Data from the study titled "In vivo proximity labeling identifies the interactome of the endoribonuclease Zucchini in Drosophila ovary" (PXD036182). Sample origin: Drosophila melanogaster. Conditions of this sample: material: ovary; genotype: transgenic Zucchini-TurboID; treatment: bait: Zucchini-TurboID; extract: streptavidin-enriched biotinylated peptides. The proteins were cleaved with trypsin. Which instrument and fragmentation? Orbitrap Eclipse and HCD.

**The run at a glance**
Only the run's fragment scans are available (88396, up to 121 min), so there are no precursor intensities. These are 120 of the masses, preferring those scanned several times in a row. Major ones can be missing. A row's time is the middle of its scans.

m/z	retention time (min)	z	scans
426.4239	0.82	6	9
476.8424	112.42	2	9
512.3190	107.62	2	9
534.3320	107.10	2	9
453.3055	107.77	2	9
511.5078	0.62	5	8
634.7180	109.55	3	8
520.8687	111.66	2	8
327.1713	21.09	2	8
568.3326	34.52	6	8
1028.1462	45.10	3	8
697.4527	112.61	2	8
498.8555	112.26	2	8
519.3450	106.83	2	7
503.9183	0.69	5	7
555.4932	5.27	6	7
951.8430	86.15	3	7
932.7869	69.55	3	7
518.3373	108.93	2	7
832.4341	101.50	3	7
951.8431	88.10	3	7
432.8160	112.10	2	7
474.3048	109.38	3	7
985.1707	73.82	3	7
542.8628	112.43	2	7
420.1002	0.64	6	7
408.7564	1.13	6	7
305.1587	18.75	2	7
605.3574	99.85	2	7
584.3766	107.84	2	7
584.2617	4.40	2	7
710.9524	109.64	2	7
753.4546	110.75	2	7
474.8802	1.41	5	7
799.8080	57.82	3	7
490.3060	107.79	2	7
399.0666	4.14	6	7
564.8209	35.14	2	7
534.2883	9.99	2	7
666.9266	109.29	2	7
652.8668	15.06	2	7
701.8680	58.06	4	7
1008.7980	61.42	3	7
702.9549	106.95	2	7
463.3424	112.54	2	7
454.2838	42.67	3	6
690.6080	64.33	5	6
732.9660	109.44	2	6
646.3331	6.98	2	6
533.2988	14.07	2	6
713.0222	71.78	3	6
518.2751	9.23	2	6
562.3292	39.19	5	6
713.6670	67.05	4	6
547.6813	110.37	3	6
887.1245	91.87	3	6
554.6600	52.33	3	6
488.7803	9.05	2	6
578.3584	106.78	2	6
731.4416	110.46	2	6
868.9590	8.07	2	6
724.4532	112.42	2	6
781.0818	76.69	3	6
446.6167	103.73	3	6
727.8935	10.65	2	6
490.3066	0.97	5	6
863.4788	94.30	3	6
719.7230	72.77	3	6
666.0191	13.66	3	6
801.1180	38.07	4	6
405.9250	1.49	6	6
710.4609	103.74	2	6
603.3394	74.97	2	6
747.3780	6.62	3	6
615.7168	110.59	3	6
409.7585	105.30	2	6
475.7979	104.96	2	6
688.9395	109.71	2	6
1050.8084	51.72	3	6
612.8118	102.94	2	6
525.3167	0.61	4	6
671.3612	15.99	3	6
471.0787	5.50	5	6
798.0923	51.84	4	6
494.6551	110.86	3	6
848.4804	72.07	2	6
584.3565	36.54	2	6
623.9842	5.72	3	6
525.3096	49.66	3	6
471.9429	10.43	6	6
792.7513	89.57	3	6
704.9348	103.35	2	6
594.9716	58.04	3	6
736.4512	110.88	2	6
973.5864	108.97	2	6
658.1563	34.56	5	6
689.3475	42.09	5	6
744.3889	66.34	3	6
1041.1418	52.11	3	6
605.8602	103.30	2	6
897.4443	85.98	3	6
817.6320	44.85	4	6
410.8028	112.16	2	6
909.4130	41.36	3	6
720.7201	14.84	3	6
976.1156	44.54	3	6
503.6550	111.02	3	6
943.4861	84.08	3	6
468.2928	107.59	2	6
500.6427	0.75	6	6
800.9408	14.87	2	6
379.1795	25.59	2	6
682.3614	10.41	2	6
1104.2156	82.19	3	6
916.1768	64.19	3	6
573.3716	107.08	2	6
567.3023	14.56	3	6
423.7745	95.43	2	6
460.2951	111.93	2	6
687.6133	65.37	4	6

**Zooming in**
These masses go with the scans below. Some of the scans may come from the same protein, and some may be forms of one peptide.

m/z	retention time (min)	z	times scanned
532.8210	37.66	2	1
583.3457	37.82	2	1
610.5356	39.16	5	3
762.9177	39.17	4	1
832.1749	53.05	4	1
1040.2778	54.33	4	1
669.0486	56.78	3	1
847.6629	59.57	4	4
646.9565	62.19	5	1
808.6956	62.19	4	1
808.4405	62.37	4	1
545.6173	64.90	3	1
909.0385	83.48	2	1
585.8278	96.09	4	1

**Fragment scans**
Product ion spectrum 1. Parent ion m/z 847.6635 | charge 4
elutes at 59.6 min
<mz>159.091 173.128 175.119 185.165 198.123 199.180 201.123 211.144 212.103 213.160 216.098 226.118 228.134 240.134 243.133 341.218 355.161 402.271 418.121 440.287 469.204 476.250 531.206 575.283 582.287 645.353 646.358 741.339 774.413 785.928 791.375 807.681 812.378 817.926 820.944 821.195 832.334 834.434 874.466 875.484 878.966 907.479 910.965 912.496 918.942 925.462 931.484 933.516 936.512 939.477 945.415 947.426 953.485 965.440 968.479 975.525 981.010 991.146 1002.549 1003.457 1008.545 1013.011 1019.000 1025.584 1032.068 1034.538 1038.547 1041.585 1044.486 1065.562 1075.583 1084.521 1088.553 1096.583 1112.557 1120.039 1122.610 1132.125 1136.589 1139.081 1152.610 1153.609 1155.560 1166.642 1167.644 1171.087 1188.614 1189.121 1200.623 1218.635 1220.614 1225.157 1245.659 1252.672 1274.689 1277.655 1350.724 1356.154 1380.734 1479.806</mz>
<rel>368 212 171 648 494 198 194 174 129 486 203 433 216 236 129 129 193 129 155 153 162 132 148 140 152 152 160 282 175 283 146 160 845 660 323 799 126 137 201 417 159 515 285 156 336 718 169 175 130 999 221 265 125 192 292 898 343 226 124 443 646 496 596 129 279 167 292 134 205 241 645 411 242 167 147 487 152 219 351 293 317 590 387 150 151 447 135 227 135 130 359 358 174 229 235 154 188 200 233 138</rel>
Fragment ions:
791.375  y7
1003.457  y9
918.942  y15++
968.479  y16++
1019.000  y17++
1084.521  y18++
1120.039  y19++
1155.560  y20++
1356.154  y25++
211.144  b2
965.440  b10
947.426  b10-H2O
159.091  W immonium
ID: LPYATMGSGSLAAMTVFESRWKPDLSEEEGK
Confidence: 90%
Protein: Proteasome subunit beta (Prosbeta2, Q9VUJ1)

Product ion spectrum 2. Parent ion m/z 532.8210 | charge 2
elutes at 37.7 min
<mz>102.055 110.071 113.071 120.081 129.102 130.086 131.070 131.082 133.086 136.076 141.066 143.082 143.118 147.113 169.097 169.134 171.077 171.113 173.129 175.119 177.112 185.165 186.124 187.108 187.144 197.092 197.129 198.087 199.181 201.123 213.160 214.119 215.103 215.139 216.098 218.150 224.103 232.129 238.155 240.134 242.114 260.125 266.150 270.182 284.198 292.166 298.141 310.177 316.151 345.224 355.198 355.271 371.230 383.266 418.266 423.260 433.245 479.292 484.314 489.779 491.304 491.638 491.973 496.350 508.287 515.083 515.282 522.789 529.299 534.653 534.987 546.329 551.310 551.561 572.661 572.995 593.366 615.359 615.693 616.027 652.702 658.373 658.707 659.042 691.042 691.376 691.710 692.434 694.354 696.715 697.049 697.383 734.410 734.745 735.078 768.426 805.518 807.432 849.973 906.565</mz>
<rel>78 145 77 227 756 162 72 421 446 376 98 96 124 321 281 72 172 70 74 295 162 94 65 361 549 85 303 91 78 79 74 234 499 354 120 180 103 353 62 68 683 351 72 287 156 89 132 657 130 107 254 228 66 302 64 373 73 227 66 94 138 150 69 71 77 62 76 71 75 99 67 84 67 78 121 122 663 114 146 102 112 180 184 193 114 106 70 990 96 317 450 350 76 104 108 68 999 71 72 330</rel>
Fragment ions:
147.113  y1
310.177  y2
423.260  y3
593.366  y5
692.434  y6
805.518  y7
906.565  y8
260.125  b3
529.299  b6
129.102  y1-H2O
130.086  y1-NH3
292.166  y2-H2O
141.066  b2-H2O
242.114  b3-H2O
355.198  b4-H2O
131.082  a2
232.129  a3
270.182  int(IVG)
284.198  int(GII)
371.230  int(TIVG)
383.266  int(IVGI)
136.076  Y immonium
ID: GTTIVGIIYK
Confidence: 99%
Protein: Proteasome subunit beta (Prosbeta2, Q9VUJ1)

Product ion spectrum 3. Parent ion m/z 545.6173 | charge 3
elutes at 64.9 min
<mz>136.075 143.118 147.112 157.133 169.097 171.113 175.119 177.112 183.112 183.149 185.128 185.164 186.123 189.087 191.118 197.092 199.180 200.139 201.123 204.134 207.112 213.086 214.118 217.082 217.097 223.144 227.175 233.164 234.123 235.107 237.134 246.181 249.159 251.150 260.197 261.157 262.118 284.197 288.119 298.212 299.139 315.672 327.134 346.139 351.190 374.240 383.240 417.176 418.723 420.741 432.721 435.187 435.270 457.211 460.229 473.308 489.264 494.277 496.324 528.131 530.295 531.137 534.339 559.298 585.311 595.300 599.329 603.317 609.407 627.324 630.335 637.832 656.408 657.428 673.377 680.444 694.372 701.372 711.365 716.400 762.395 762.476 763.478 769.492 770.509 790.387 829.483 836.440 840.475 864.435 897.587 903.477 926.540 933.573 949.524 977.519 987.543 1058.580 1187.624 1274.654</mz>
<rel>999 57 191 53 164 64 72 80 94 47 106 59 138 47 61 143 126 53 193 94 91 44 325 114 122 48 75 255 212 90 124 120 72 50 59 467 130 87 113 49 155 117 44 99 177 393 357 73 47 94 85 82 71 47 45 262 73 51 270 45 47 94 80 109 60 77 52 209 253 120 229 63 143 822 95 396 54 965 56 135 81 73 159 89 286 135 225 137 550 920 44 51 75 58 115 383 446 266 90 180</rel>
Fragment ions:
147.112  y1
246.181  y2
383.240  y3
496.324  y4
609.407  y5
680.444  y6
840.475  y7
420.741  y7++
987.543  y8
494.277  y8++
1058.580  y9
1187.624  y10
1274.654  y11
637.832  y11++
711.365  y12++
214.118  b2
585.311  y10-H2O++
197.092  b2-NH3
186.123  a2
288.119  int(SEA)
298.212  int(ALI)
435.187  int(FSEA)
435.270  int(ALIH)
ID: VNFSEAFC(+57.02)ALIHVK
Confidence: 99%
Protein: V-type proton ATPase subunit C (Vha44, Q9V7N5)

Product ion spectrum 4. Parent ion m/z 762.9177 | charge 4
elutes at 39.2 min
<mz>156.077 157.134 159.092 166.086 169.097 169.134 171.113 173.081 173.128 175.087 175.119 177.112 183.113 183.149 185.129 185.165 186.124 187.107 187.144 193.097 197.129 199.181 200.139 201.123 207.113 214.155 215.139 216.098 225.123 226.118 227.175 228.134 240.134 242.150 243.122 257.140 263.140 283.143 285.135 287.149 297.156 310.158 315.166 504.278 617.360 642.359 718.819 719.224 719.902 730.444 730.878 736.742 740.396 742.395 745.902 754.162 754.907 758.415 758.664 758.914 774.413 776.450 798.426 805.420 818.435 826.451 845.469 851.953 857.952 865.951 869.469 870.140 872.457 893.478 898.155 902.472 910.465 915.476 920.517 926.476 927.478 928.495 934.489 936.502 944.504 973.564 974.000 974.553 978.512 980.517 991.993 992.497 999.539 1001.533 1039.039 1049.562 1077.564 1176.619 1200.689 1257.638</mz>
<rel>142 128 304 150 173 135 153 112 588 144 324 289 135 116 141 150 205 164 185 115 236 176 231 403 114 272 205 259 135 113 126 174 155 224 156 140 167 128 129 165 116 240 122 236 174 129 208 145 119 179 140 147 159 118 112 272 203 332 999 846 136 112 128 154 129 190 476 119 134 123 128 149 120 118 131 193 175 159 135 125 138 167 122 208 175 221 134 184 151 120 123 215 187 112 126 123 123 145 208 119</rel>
Fragment ions:
175.119  y1
504.278  y4
617.360  y5
730.444  y6
845.469  y7
973.564  y8
1200.689  y10
719.902  y12++
776.450  y13++
898.155  y23+++
936.502  y24+++
242.150  b2
225.123  b2-NH3
865.951  b15-NH3++
214.155  a2
758.415  parent-H2O++++
758.664  parent-NH3++++
758.914  parent-NH3++++ M+1
ID: QLDYRFKTGTSTVLHTNIKDLLVTER
Confidence: 90%
Protein: Proteasome subunit beta (Prosbeta2, Q9VUJ1)

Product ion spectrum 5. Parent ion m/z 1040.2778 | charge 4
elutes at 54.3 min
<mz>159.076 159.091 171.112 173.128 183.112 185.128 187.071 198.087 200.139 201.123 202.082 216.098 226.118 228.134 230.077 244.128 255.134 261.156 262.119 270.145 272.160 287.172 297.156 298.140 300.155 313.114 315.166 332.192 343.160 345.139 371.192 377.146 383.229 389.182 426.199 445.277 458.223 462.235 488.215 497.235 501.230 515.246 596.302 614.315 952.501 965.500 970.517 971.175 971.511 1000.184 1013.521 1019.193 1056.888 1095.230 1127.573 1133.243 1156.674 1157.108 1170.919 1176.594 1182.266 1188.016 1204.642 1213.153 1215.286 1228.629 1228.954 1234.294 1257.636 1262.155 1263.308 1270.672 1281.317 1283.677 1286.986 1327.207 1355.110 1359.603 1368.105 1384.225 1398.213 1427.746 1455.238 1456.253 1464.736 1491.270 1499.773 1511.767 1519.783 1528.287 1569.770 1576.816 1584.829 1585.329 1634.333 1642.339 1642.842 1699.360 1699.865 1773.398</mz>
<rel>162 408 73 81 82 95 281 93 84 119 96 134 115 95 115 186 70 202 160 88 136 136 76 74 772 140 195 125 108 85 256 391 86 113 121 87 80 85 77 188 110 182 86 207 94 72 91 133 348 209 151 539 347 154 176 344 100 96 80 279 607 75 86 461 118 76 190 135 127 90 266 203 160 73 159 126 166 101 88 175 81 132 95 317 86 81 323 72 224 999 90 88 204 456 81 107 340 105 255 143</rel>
Fragment ions:
261.156  y2
332.192  y3
445.277  y4
1283.677  y10
970.517  y16++
1213.153  y20++
1270.672  y21++
1327.207  y22++
1384.225  y23++
1427.746  y24++
1456.253  y25++
971.175  y25+++
1499.773  y26++
1000.184  y26+++
1528.287  y27++
1019.193  y27+++
1584.829  y28++
1056.888  y28+++
1642.339  y29++
1095.230  y29+++
1699.360  y30++
1133.243  y30+++
1182.266  y31+++
1215.286  y32+++
1234.294  y33+++
1263.308  y34+++
1286.986  y35+++
187.071  b2
300.155  b3
371.192  b4
458.223  b5
515.246  b6
614.315  b7
244.128  y2-NH3
315.166  y3-NH3
1204.642  y20-NH3++
1262.155  y21-NH3++
1491.270  y26-NH3++
1519.783  y27-NH3++
497.235  b6-H2O
596.302  b7-H2O
159.076  a2
272.160  a3
171.112  int(LG)
185.128  int(AI)
198.087  int(ASG-H2O)
200.139  int(NI-CO)
202.082  int(SN)
216.098  int(ASG)
228.134  int(NI)
230.077  int(ND)
262.119  int(FN)
343.160  int(NDL)
377.146  int(FND)
488.215  int(DLC(+57.02)V)
971.511  y25+++ M+1
1585.329  y28++ M+1
1642.842  y29++ M+1
1699.865  y30++ M+1
ID: DAIASGVFNDLGSGSNIDLC(+57.02)VIRKGSVEYLRNYELANK
Confidence: 99%
Protein: Proteasome subunit beta (Prosbeta2, Q9VUJ1)

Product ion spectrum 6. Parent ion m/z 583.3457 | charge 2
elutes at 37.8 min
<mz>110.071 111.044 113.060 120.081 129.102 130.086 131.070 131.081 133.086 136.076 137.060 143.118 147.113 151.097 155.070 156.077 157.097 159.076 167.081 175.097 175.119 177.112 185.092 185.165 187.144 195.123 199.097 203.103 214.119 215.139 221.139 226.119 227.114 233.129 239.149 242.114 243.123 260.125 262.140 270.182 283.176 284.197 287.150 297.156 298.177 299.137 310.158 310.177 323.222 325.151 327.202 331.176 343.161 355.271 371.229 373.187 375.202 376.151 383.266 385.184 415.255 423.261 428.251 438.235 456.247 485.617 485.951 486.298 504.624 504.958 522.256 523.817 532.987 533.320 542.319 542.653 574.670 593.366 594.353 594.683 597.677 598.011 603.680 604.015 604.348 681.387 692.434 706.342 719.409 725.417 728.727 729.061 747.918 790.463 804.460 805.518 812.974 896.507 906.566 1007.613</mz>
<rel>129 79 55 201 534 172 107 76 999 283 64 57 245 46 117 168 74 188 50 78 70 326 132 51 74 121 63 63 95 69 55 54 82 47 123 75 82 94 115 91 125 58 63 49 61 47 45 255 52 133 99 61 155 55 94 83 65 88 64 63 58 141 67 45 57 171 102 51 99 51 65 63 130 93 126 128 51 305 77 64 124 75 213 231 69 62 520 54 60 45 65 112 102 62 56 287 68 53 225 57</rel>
Relative to scan 2, this peptide measures about 101.05 Da heavier. Recurring here: scan 2's y1, y2, y3, y5, y6, y7 and y8.
Fragment ions:
147.113  y1
310.177  y2
423.261  y3
593.366  y5
692.434  y6
805.518  y7
906.566  y8
1007.613  y9
159.076  b2
260.125  b3
129.102  y1-H2O
130.086  y1-NH3
523.817  y10-H2O++
242.114  b3-H2O
343.161  b4-H2O
456.247  b5-H2O
725.417  b8-H2O
131.081  a2
270.182  int(IVG)
284.197  int(GII)
371.229  int(TIVG)
383.266  int(IVGI)
415.255  int(TTIV)
136.076  Y immonium
ID: TGTTIVGIIYK
Confidence: 99%
Protein: Proteasome subunit beta (Prosbeta2, Q9VUJ1)

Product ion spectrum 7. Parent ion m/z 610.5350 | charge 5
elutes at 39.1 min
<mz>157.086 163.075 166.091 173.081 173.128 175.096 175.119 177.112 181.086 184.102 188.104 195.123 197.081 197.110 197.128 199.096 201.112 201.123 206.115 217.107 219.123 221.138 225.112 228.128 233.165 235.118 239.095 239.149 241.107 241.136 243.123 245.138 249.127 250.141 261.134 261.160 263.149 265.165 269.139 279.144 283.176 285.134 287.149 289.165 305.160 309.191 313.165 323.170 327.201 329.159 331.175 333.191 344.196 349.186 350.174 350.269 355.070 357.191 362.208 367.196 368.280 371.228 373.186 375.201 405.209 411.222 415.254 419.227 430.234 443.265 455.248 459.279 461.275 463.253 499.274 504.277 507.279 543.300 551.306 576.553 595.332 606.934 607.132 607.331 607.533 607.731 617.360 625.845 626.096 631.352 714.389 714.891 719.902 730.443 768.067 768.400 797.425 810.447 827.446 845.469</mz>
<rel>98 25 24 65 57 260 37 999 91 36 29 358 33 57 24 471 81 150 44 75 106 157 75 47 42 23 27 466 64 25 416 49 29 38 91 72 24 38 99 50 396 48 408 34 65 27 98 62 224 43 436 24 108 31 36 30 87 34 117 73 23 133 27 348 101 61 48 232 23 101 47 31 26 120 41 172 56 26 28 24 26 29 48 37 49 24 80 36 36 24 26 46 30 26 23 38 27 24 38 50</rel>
Same neutral mass as scan 4, at another charge and at about the same time. The peaks in common include that scan's y1, y4, y5, y6, y7 and y12++.
Fragment ions:
175.119  y1
405.209  y3
504.277  y4
617.360  y5
730.443  y6
845.469  y7
719.902  y12++
606.934  parent-H2O^5
607.132  parent-NH3^5
607.331  parent-NH3^5 M+1
607.533  parent-NH3^5 M+2
607.731  parent-NH3^5 M+3
ID: QLDYRFKTGTSTVLHTNIKDLLVTER
Confidence: 90%
Protein: Proteasome subunit beta (Prosbeta2, Q9VUJ1)

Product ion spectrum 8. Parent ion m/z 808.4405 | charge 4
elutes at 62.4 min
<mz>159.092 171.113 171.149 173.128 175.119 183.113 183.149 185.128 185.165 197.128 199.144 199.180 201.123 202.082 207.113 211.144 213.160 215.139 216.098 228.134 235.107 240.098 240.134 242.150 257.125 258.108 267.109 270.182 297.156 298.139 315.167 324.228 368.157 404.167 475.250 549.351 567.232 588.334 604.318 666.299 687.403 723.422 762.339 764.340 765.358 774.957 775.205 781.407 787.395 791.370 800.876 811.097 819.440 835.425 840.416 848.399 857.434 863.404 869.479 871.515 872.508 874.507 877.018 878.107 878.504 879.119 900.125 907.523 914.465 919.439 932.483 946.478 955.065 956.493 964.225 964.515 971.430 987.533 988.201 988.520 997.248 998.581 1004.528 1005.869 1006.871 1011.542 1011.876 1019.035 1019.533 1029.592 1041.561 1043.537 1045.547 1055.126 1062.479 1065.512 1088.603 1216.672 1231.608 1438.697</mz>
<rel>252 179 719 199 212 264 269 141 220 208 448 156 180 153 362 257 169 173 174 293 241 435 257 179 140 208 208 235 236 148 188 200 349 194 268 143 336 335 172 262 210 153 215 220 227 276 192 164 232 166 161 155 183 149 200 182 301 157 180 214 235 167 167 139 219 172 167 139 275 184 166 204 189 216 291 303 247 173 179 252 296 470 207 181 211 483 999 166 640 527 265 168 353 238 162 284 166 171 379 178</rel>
Fragment ions:
475.250  y5
588.334  y6
687.403  y7
871.515  y9
1029.592  y11
1011.542  y28+++
199.144  b2
270.182  b3
811.097  b22+++
171.149  a2
1011.876  y28+++ M+1
ID: VVAANTMLKQMLFRYQGHISAALVLGGVDK
Confidence: 90%
Protein: Proteasome subunit beta (Prosbeta2, Q9VUJ1)

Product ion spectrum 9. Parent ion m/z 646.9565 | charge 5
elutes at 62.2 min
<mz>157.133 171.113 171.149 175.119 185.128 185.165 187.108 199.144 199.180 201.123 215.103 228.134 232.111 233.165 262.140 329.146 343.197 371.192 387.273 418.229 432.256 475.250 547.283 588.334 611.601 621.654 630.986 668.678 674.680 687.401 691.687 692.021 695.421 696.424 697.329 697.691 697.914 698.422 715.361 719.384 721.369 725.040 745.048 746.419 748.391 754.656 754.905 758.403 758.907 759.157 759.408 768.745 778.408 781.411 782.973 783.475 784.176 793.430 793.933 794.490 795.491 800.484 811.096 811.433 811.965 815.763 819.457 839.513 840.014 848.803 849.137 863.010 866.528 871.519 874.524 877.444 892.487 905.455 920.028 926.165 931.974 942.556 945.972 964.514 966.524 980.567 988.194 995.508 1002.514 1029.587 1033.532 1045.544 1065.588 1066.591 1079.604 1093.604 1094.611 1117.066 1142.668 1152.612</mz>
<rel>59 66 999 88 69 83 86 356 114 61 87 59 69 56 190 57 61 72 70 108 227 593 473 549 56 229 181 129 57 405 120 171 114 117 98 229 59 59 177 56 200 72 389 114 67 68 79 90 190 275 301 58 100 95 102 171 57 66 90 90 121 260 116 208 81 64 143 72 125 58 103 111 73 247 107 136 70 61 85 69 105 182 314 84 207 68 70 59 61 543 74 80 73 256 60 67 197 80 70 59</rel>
Same neutral mass as scan 8, at another charge and at about the same time. Recurring here: that scan's b2, b22+++, y5, y6, y7, y9 and y11.
Fragment ions:
262.140  y2
418.229  y4
475.250  y5
588.334  y6
687.401  y7
800.484  y8
871.519  y9
942.556  y10
1029.587  y11
1142.668  y12
892.487  y17++
926.165  y25+++
199.144  b2
811.096  b22+++
848.803  b23+++
343.197  y3-H2O
793.430  b14-H2O++
793.933  b14-NH3++
171.149  a2
228.134  int(LGG)
329.146  int(GGVD)
811.433  b22+++ M+1
849.137  b23+++ M+1
ID: VVAANTMLKQMLFRYQGHISAALVLGGVDK
Confidence: 90%
Protein: Proteasome subunit beta (Prosbeta2, Q9VUJ1)

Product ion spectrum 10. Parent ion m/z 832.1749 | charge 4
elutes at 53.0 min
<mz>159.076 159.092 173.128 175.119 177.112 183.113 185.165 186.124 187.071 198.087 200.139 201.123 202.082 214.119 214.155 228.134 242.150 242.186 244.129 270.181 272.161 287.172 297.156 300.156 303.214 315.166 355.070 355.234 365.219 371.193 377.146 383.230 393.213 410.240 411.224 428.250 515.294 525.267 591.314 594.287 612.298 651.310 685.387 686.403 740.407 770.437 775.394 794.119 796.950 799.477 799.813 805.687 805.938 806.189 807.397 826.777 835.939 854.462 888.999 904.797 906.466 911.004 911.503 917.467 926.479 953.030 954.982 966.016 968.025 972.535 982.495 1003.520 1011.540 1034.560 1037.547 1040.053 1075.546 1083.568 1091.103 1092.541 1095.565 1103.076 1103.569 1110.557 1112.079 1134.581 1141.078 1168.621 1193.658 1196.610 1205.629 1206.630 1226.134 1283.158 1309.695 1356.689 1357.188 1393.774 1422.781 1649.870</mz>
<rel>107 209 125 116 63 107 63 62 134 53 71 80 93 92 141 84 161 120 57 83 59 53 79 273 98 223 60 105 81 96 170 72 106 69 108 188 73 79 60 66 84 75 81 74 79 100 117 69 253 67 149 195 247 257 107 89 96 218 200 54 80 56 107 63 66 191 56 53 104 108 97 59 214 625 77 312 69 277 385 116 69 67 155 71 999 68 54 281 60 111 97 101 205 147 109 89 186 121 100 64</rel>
Compared with scan 5, the neutral mass is about 832.41 Da lighter. Shared peaks include that scan's b2, b3 and b4. Shifted by that mass, divided by the ion's charge: that scan's y20++ to 796.950 (y13++ here), y21++ to 854.462 (y14++ here), y22++ to 911.004 (y15++ here), y23++ to 968.025 (y16++ here), y24++ to 1011.540 (y17++ here).
Fragment ions:
175.119  y1
740.407  y12++
796.950  y13++
854.462  y14++
911.004  y15++
968.025  y16++
1011.540  y17++
1040.053  y18++
1083.568  y19++
1112.079  y20++
1168.621  y21++
1226.134  y22++
1283.158  y23++
1356.689  y24++
904.797  y24+++
187.071  b2
300.156  b3
371.193  b4
1103.076  y20-H2O++
1103.569  y20-NH3++
159.076  a2
272.161  a3
202.082  int(GSG)
244.129  int(SGV)
297.156  int(SNI-H2O)
315.166  int(SNI)
377.146  int(FND)
911.503  y15++ M+1
1357.188  y24++ M+1
ID: DAIASGVFNDLGSGSNIDLC(+57.02)VIRKGSVEYLR
Confidence: 99%
Protein: Proteasome subunit beta (Prosbeta2, Q9VUJ1)

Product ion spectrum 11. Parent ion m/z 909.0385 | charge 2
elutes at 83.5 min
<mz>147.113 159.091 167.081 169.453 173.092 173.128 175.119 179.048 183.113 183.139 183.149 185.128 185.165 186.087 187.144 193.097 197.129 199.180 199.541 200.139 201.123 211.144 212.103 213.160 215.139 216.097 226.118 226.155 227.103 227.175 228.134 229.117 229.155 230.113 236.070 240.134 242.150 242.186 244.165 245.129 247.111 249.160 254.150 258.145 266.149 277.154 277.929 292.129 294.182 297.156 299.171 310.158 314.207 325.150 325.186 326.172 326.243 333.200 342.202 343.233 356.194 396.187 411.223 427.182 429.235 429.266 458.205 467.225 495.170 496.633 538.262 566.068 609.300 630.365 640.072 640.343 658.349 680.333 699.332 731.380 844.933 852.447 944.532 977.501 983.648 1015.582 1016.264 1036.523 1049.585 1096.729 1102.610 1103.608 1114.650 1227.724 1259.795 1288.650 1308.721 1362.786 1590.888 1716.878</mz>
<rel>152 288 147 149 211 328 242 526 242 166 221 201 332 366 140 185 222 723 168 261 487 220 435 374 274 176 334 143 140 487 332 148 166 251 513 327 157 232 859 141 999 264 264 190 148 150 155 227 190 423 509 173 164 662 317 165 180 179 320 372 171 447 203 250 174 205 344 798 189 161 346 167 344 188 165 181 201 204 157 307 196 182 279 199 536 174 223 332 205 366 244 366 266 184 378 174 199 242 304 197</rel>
Fragment ions:
147.113  y1
244.165  y2
343.233  y3
983.648  y9
1096.729  y10
1259.795  y11
1590.888  y14
227.175  b2
342.202  b3
429.235  b4
1036.523  b9
226.155  y2-H2O
411.223  b4-H2O
199.180  a2
314.207  a3
ID: ILDSEYLTTLLVIVPK
Confidence: 99%
Protein: V-type proton ATPase subunit C (Vha44, Q9V7N5)

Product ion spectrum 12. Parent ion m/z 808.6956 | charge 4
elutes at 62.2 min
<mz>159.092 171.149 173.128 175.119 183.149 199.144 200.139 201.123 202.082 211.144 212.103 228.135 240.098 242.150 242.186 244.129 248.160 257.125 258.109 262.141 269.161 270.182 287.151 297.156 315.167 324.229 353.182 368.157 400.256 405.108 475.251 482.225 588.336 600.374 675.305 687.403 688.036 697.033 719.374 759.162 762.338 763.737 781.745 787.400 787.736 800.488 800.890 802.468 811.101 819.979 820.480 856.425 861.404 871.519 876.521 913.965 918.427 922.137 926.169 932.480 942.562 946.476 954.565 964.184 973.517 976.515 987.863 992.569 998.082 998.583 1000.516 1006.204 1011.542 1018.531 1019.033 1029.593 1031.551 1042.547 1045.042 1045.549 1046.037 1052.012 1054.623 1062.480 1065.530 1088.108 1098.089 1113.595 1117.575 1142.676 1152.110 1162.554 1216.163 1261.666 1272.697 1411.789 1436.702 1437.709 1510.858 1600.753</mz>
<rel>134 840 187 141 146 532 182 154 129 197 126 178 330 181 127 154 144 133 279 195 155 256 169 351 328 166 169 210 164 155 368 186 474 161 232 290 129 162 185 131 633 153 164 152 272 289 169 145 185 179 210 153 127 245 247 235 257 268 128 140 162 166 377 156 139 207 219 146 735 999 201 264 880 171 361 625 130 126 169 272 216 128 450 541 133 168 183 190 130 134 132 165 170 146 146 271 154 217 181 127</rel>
Fragment ions:
262.141  y2
475.251  y5
588.336  y6
687.403  y7
800.488  y8
871.519  y9
942.562  y10
1029.593  y11
1142.676  y12
1152.110  y21++
926.169  y25+++
964.184  y26+++
987.863  y27+++
1011.542  y28+++
199.144  b2
270.182  b3
976.515  b17++
1045.042  b18++
697.033  b18+++
763.737  b20+++
811.101  b22+++
244.129  y2-H2O
171.149  a2
242.186  a3
228.135  int(LGG)
242.150  int(VAA)
257.125  int(AAN)
1045.549  b18++ M+1
ID: VVAANTMLKQMLFRYQGHISAALVLGGVDK with an M+1 precursor
Confidence: 99%
Protein: Proteasome subunit beta (Prosbeta2, Q9VUJ1)

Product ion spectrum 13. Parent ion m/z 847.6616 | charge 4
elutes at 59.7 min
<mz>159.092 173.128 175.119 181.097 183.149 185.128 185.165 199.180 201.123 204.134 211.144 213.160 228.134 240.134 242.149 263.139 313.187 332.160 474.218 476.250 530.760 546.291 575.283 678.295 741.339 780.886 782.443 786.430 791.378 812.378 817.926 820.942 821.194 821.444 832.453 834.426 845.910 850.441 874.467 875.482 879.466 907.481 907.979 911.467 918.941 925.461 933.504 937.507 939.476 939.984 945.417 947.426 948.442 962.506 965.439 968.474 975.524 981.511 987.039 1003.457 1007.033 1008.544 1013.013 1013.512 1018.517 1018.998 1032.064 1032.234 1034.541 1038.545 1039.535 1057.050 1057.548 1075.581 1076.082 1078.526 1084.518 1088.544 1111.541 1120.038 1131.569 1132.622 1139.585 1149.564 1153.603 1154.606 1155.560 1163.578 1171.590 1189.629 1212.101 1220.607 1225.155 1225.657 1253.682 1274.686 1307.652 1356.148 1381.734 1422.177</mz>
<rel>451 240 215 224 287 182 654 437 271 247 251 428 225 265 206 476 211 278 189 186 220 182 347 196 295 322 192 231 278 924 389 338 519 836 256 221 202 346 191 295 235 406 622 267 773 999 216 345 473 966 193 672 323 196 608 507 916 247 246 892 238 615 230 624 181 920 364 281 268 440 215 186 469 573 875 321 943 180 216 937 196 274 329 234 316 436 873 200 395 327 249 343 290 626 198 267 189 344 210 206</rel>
Same precursor as scan 1 and at about the same time. Shared peaks include that scan's y9, y15++, y16++, y17++, y18++, y19++, y20++ and y25++.
Fragment ions:
204.134  y2
678.295  y6
791.378  y7
1003.457  y9
780.886  y13++
918.941  y15++
968.474  y16++
1018.998  y17++
1084.518  y18++
1120.038  y19++
1155.560  y20++
1212.101  y21++
1356.148  y25++
211.144  b2
546.291  b5
965.439  b10
1078.526  b11
1149.564  b12
1220.607  b13
947.426  b10-H2O
183.149  a2
332.160  int(PYA)
159.092  W immonium
ID: LPYATMGSGSLAAMTVFESRWKPDLSEEEGK
Confidence: 99%
Protein: Proteasome subunit beta (Prosbeta2, Q9VUJ1)

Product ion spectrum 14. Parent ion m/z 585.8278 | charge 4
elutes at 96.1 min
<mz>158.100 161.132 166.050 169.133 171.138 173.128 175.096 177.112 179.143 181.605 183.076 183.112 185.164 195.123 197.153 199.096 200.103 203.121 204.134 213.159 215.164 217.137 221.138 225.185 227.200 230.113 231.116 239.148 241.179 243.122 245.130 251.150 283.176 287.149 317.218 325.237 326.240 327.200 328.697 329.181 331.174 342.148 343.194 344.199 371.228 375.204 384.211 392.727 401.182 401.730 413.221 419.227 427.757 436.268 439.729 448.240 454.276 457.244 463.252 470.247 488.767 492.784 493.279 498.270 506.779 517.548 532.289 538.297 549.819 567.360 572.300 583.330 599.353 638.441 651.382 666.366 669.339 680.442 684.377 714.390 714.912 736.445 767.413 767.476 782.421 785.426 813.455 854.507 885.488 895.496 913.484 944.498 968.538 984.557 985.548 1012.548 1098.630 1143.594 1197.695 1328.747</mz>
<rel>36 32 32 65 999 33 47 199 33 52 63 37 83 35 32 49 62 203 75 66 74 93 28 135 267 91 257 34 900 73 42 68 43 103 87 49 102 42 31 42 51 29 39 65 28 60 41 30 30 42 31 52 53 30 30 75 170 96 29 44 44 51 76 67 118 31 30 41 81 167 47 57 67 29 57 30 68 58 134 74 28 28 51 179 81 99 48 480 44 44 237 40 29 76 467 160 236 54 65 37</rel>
Fragment ions:
204.134  y2
317.218  y3
454.276  y4
567.360  y5
680.442  y6
767.476  y7
854.507  y8
427.757  y8++
985.548  y9
493.279  y9++
1098.630  y10
549.819  y10++
1197.695  y11
599.353  y11++
1328.747  y12
200.103  b2
470.247  b4
583.330  b5
684.377  b6
785.426  b7
913.484  b8
457.244  b8++
1012.548  b9
506.779  b9++
1143.594  b10
572.300  b10++
436.268  y4-H2O
183.076  b2-NH3
666.366  b6-H2O
767.413  b7-H2O
384.211  b7-H2O++
448.240  b8-H2O++
498.270  b9-NH3++
885.488  a8
984.557  a9
329.181  int(TQV)
344.199  int(MVI)
ID: AQNRLTTQVMVIMSSILHLGK
Confidence: 75%

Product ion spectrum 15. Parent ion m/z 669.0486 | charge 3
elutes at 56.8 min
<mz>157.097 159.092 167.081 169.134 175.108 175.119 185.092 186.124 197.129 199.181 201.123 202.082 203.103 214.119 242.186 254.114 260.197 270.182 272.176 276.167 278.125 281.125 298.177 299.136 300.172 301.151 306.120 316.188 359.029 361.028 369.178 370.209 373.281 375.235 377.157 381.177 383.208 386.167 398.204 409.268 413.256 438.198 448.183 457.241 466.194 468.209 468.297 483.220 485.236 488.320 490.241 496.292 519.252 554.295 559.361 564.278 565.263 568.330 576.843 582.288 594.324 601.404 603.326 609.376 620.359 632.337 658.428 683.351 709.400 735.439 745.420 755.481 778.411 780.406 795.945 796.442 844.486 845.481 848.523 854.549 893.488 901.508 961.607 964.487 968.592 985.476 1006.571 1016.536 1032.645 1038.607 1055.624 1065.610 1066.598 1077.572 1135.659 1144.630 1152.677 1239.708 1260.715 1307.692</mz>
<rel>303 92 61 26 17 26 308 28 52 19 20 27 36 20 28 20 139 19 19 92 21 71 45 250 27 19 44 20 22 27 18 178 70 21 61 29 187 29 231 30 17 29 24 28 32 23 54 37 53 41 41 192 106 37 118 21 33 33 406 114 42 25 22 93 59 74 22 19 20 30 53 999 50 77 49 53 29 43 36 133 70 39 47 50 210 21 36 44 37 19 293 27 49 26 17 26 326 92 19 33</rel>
Fragment ions:
175.119  y1
276.167  y2
519.252  y5
632.337  y6
745.420  y7
844.486  y8
901.508  y9
1016.536  y10
1144.630  y11
1307.692  y12
795.945  y15++
845.481  y16++
203.103  b2
316.188  b3
1260.715  b12
185.092  b2-H2O
298.177  b3-H2O
735.439  b14-NH3++
175.108  a2
796.442  y15++ M+1
ID: TTIVGIIYKDGVILGADTR
Confidence: 90%
Protein: Proteasome subunit beta (Prosbeta2, Q9VUJ1)

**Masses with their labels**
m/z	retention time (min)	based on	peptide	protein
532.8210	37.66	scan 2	GTTIVGIIYK	Prosbeta2
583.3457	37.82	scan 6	TGTTIVGIIYK	Prosbeta2
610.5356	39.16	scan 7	QLDYRFKTGTSTVLHTNIKDLLVTER	Prosbeta2
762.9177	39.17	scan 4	QLDYRFKTGTSTVLHTNIKDLLVTER	Prosbeta2
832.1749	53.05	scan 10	DAIASGVFNDLGSGSNIDLC(+57.02)VIRKGSVEYLR	Prosbeta2
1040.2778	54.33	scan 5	DAIASGVFNDLGSGSNIDLC(+57.02)VIRKGSVEYLRNYELANK	Prosbeta2
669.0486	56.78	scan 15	TTIVGIIYKDGVILGADTR	Prosbeta2
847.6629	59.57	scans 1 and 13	LPYATMGSGSLAAMTVFESRWKPDLSEEEGK	Prosbeta2
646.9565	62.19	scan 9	VVAANTMLKQMLFRYQGHISAALVLGGVDK	Prosbeta2
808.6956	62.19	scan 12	VVAANTMLKQMLFRYQGHISAALVLGGVDK with an M+1 precursor	Prosbeta2
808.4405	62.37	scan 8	VVAANTMLKQMLFRYQGHISAALVLGGVDK	Prosbeta2
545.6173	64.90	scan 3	VNFSEAFC(+57.02)ALIHVK	Vha44
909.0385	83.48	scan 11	ILDSEYLTTLLVIVPK	Vha44
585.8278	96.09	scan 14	AQNRLTTQVMVIMSSILHLGK (uncertain)	-

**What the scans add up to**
- Scans 1, 2, 4, 5, 6, 7, 8, 9, 10, 12, 13 and 15: 8 peptides of Proteasome subunit beta (Prosbeta2, Q9VUJ1). These scans cover residues 38-58, 115-144, 161-191, 196-233 and 238-263 of its 272 residues.
- Scans 3 and 11: 2 peptides of V-type proton ATPase subunit C (Vha44, Q9V7N5). These scans cover residues 625-640 and 734-747 of its 836 residues.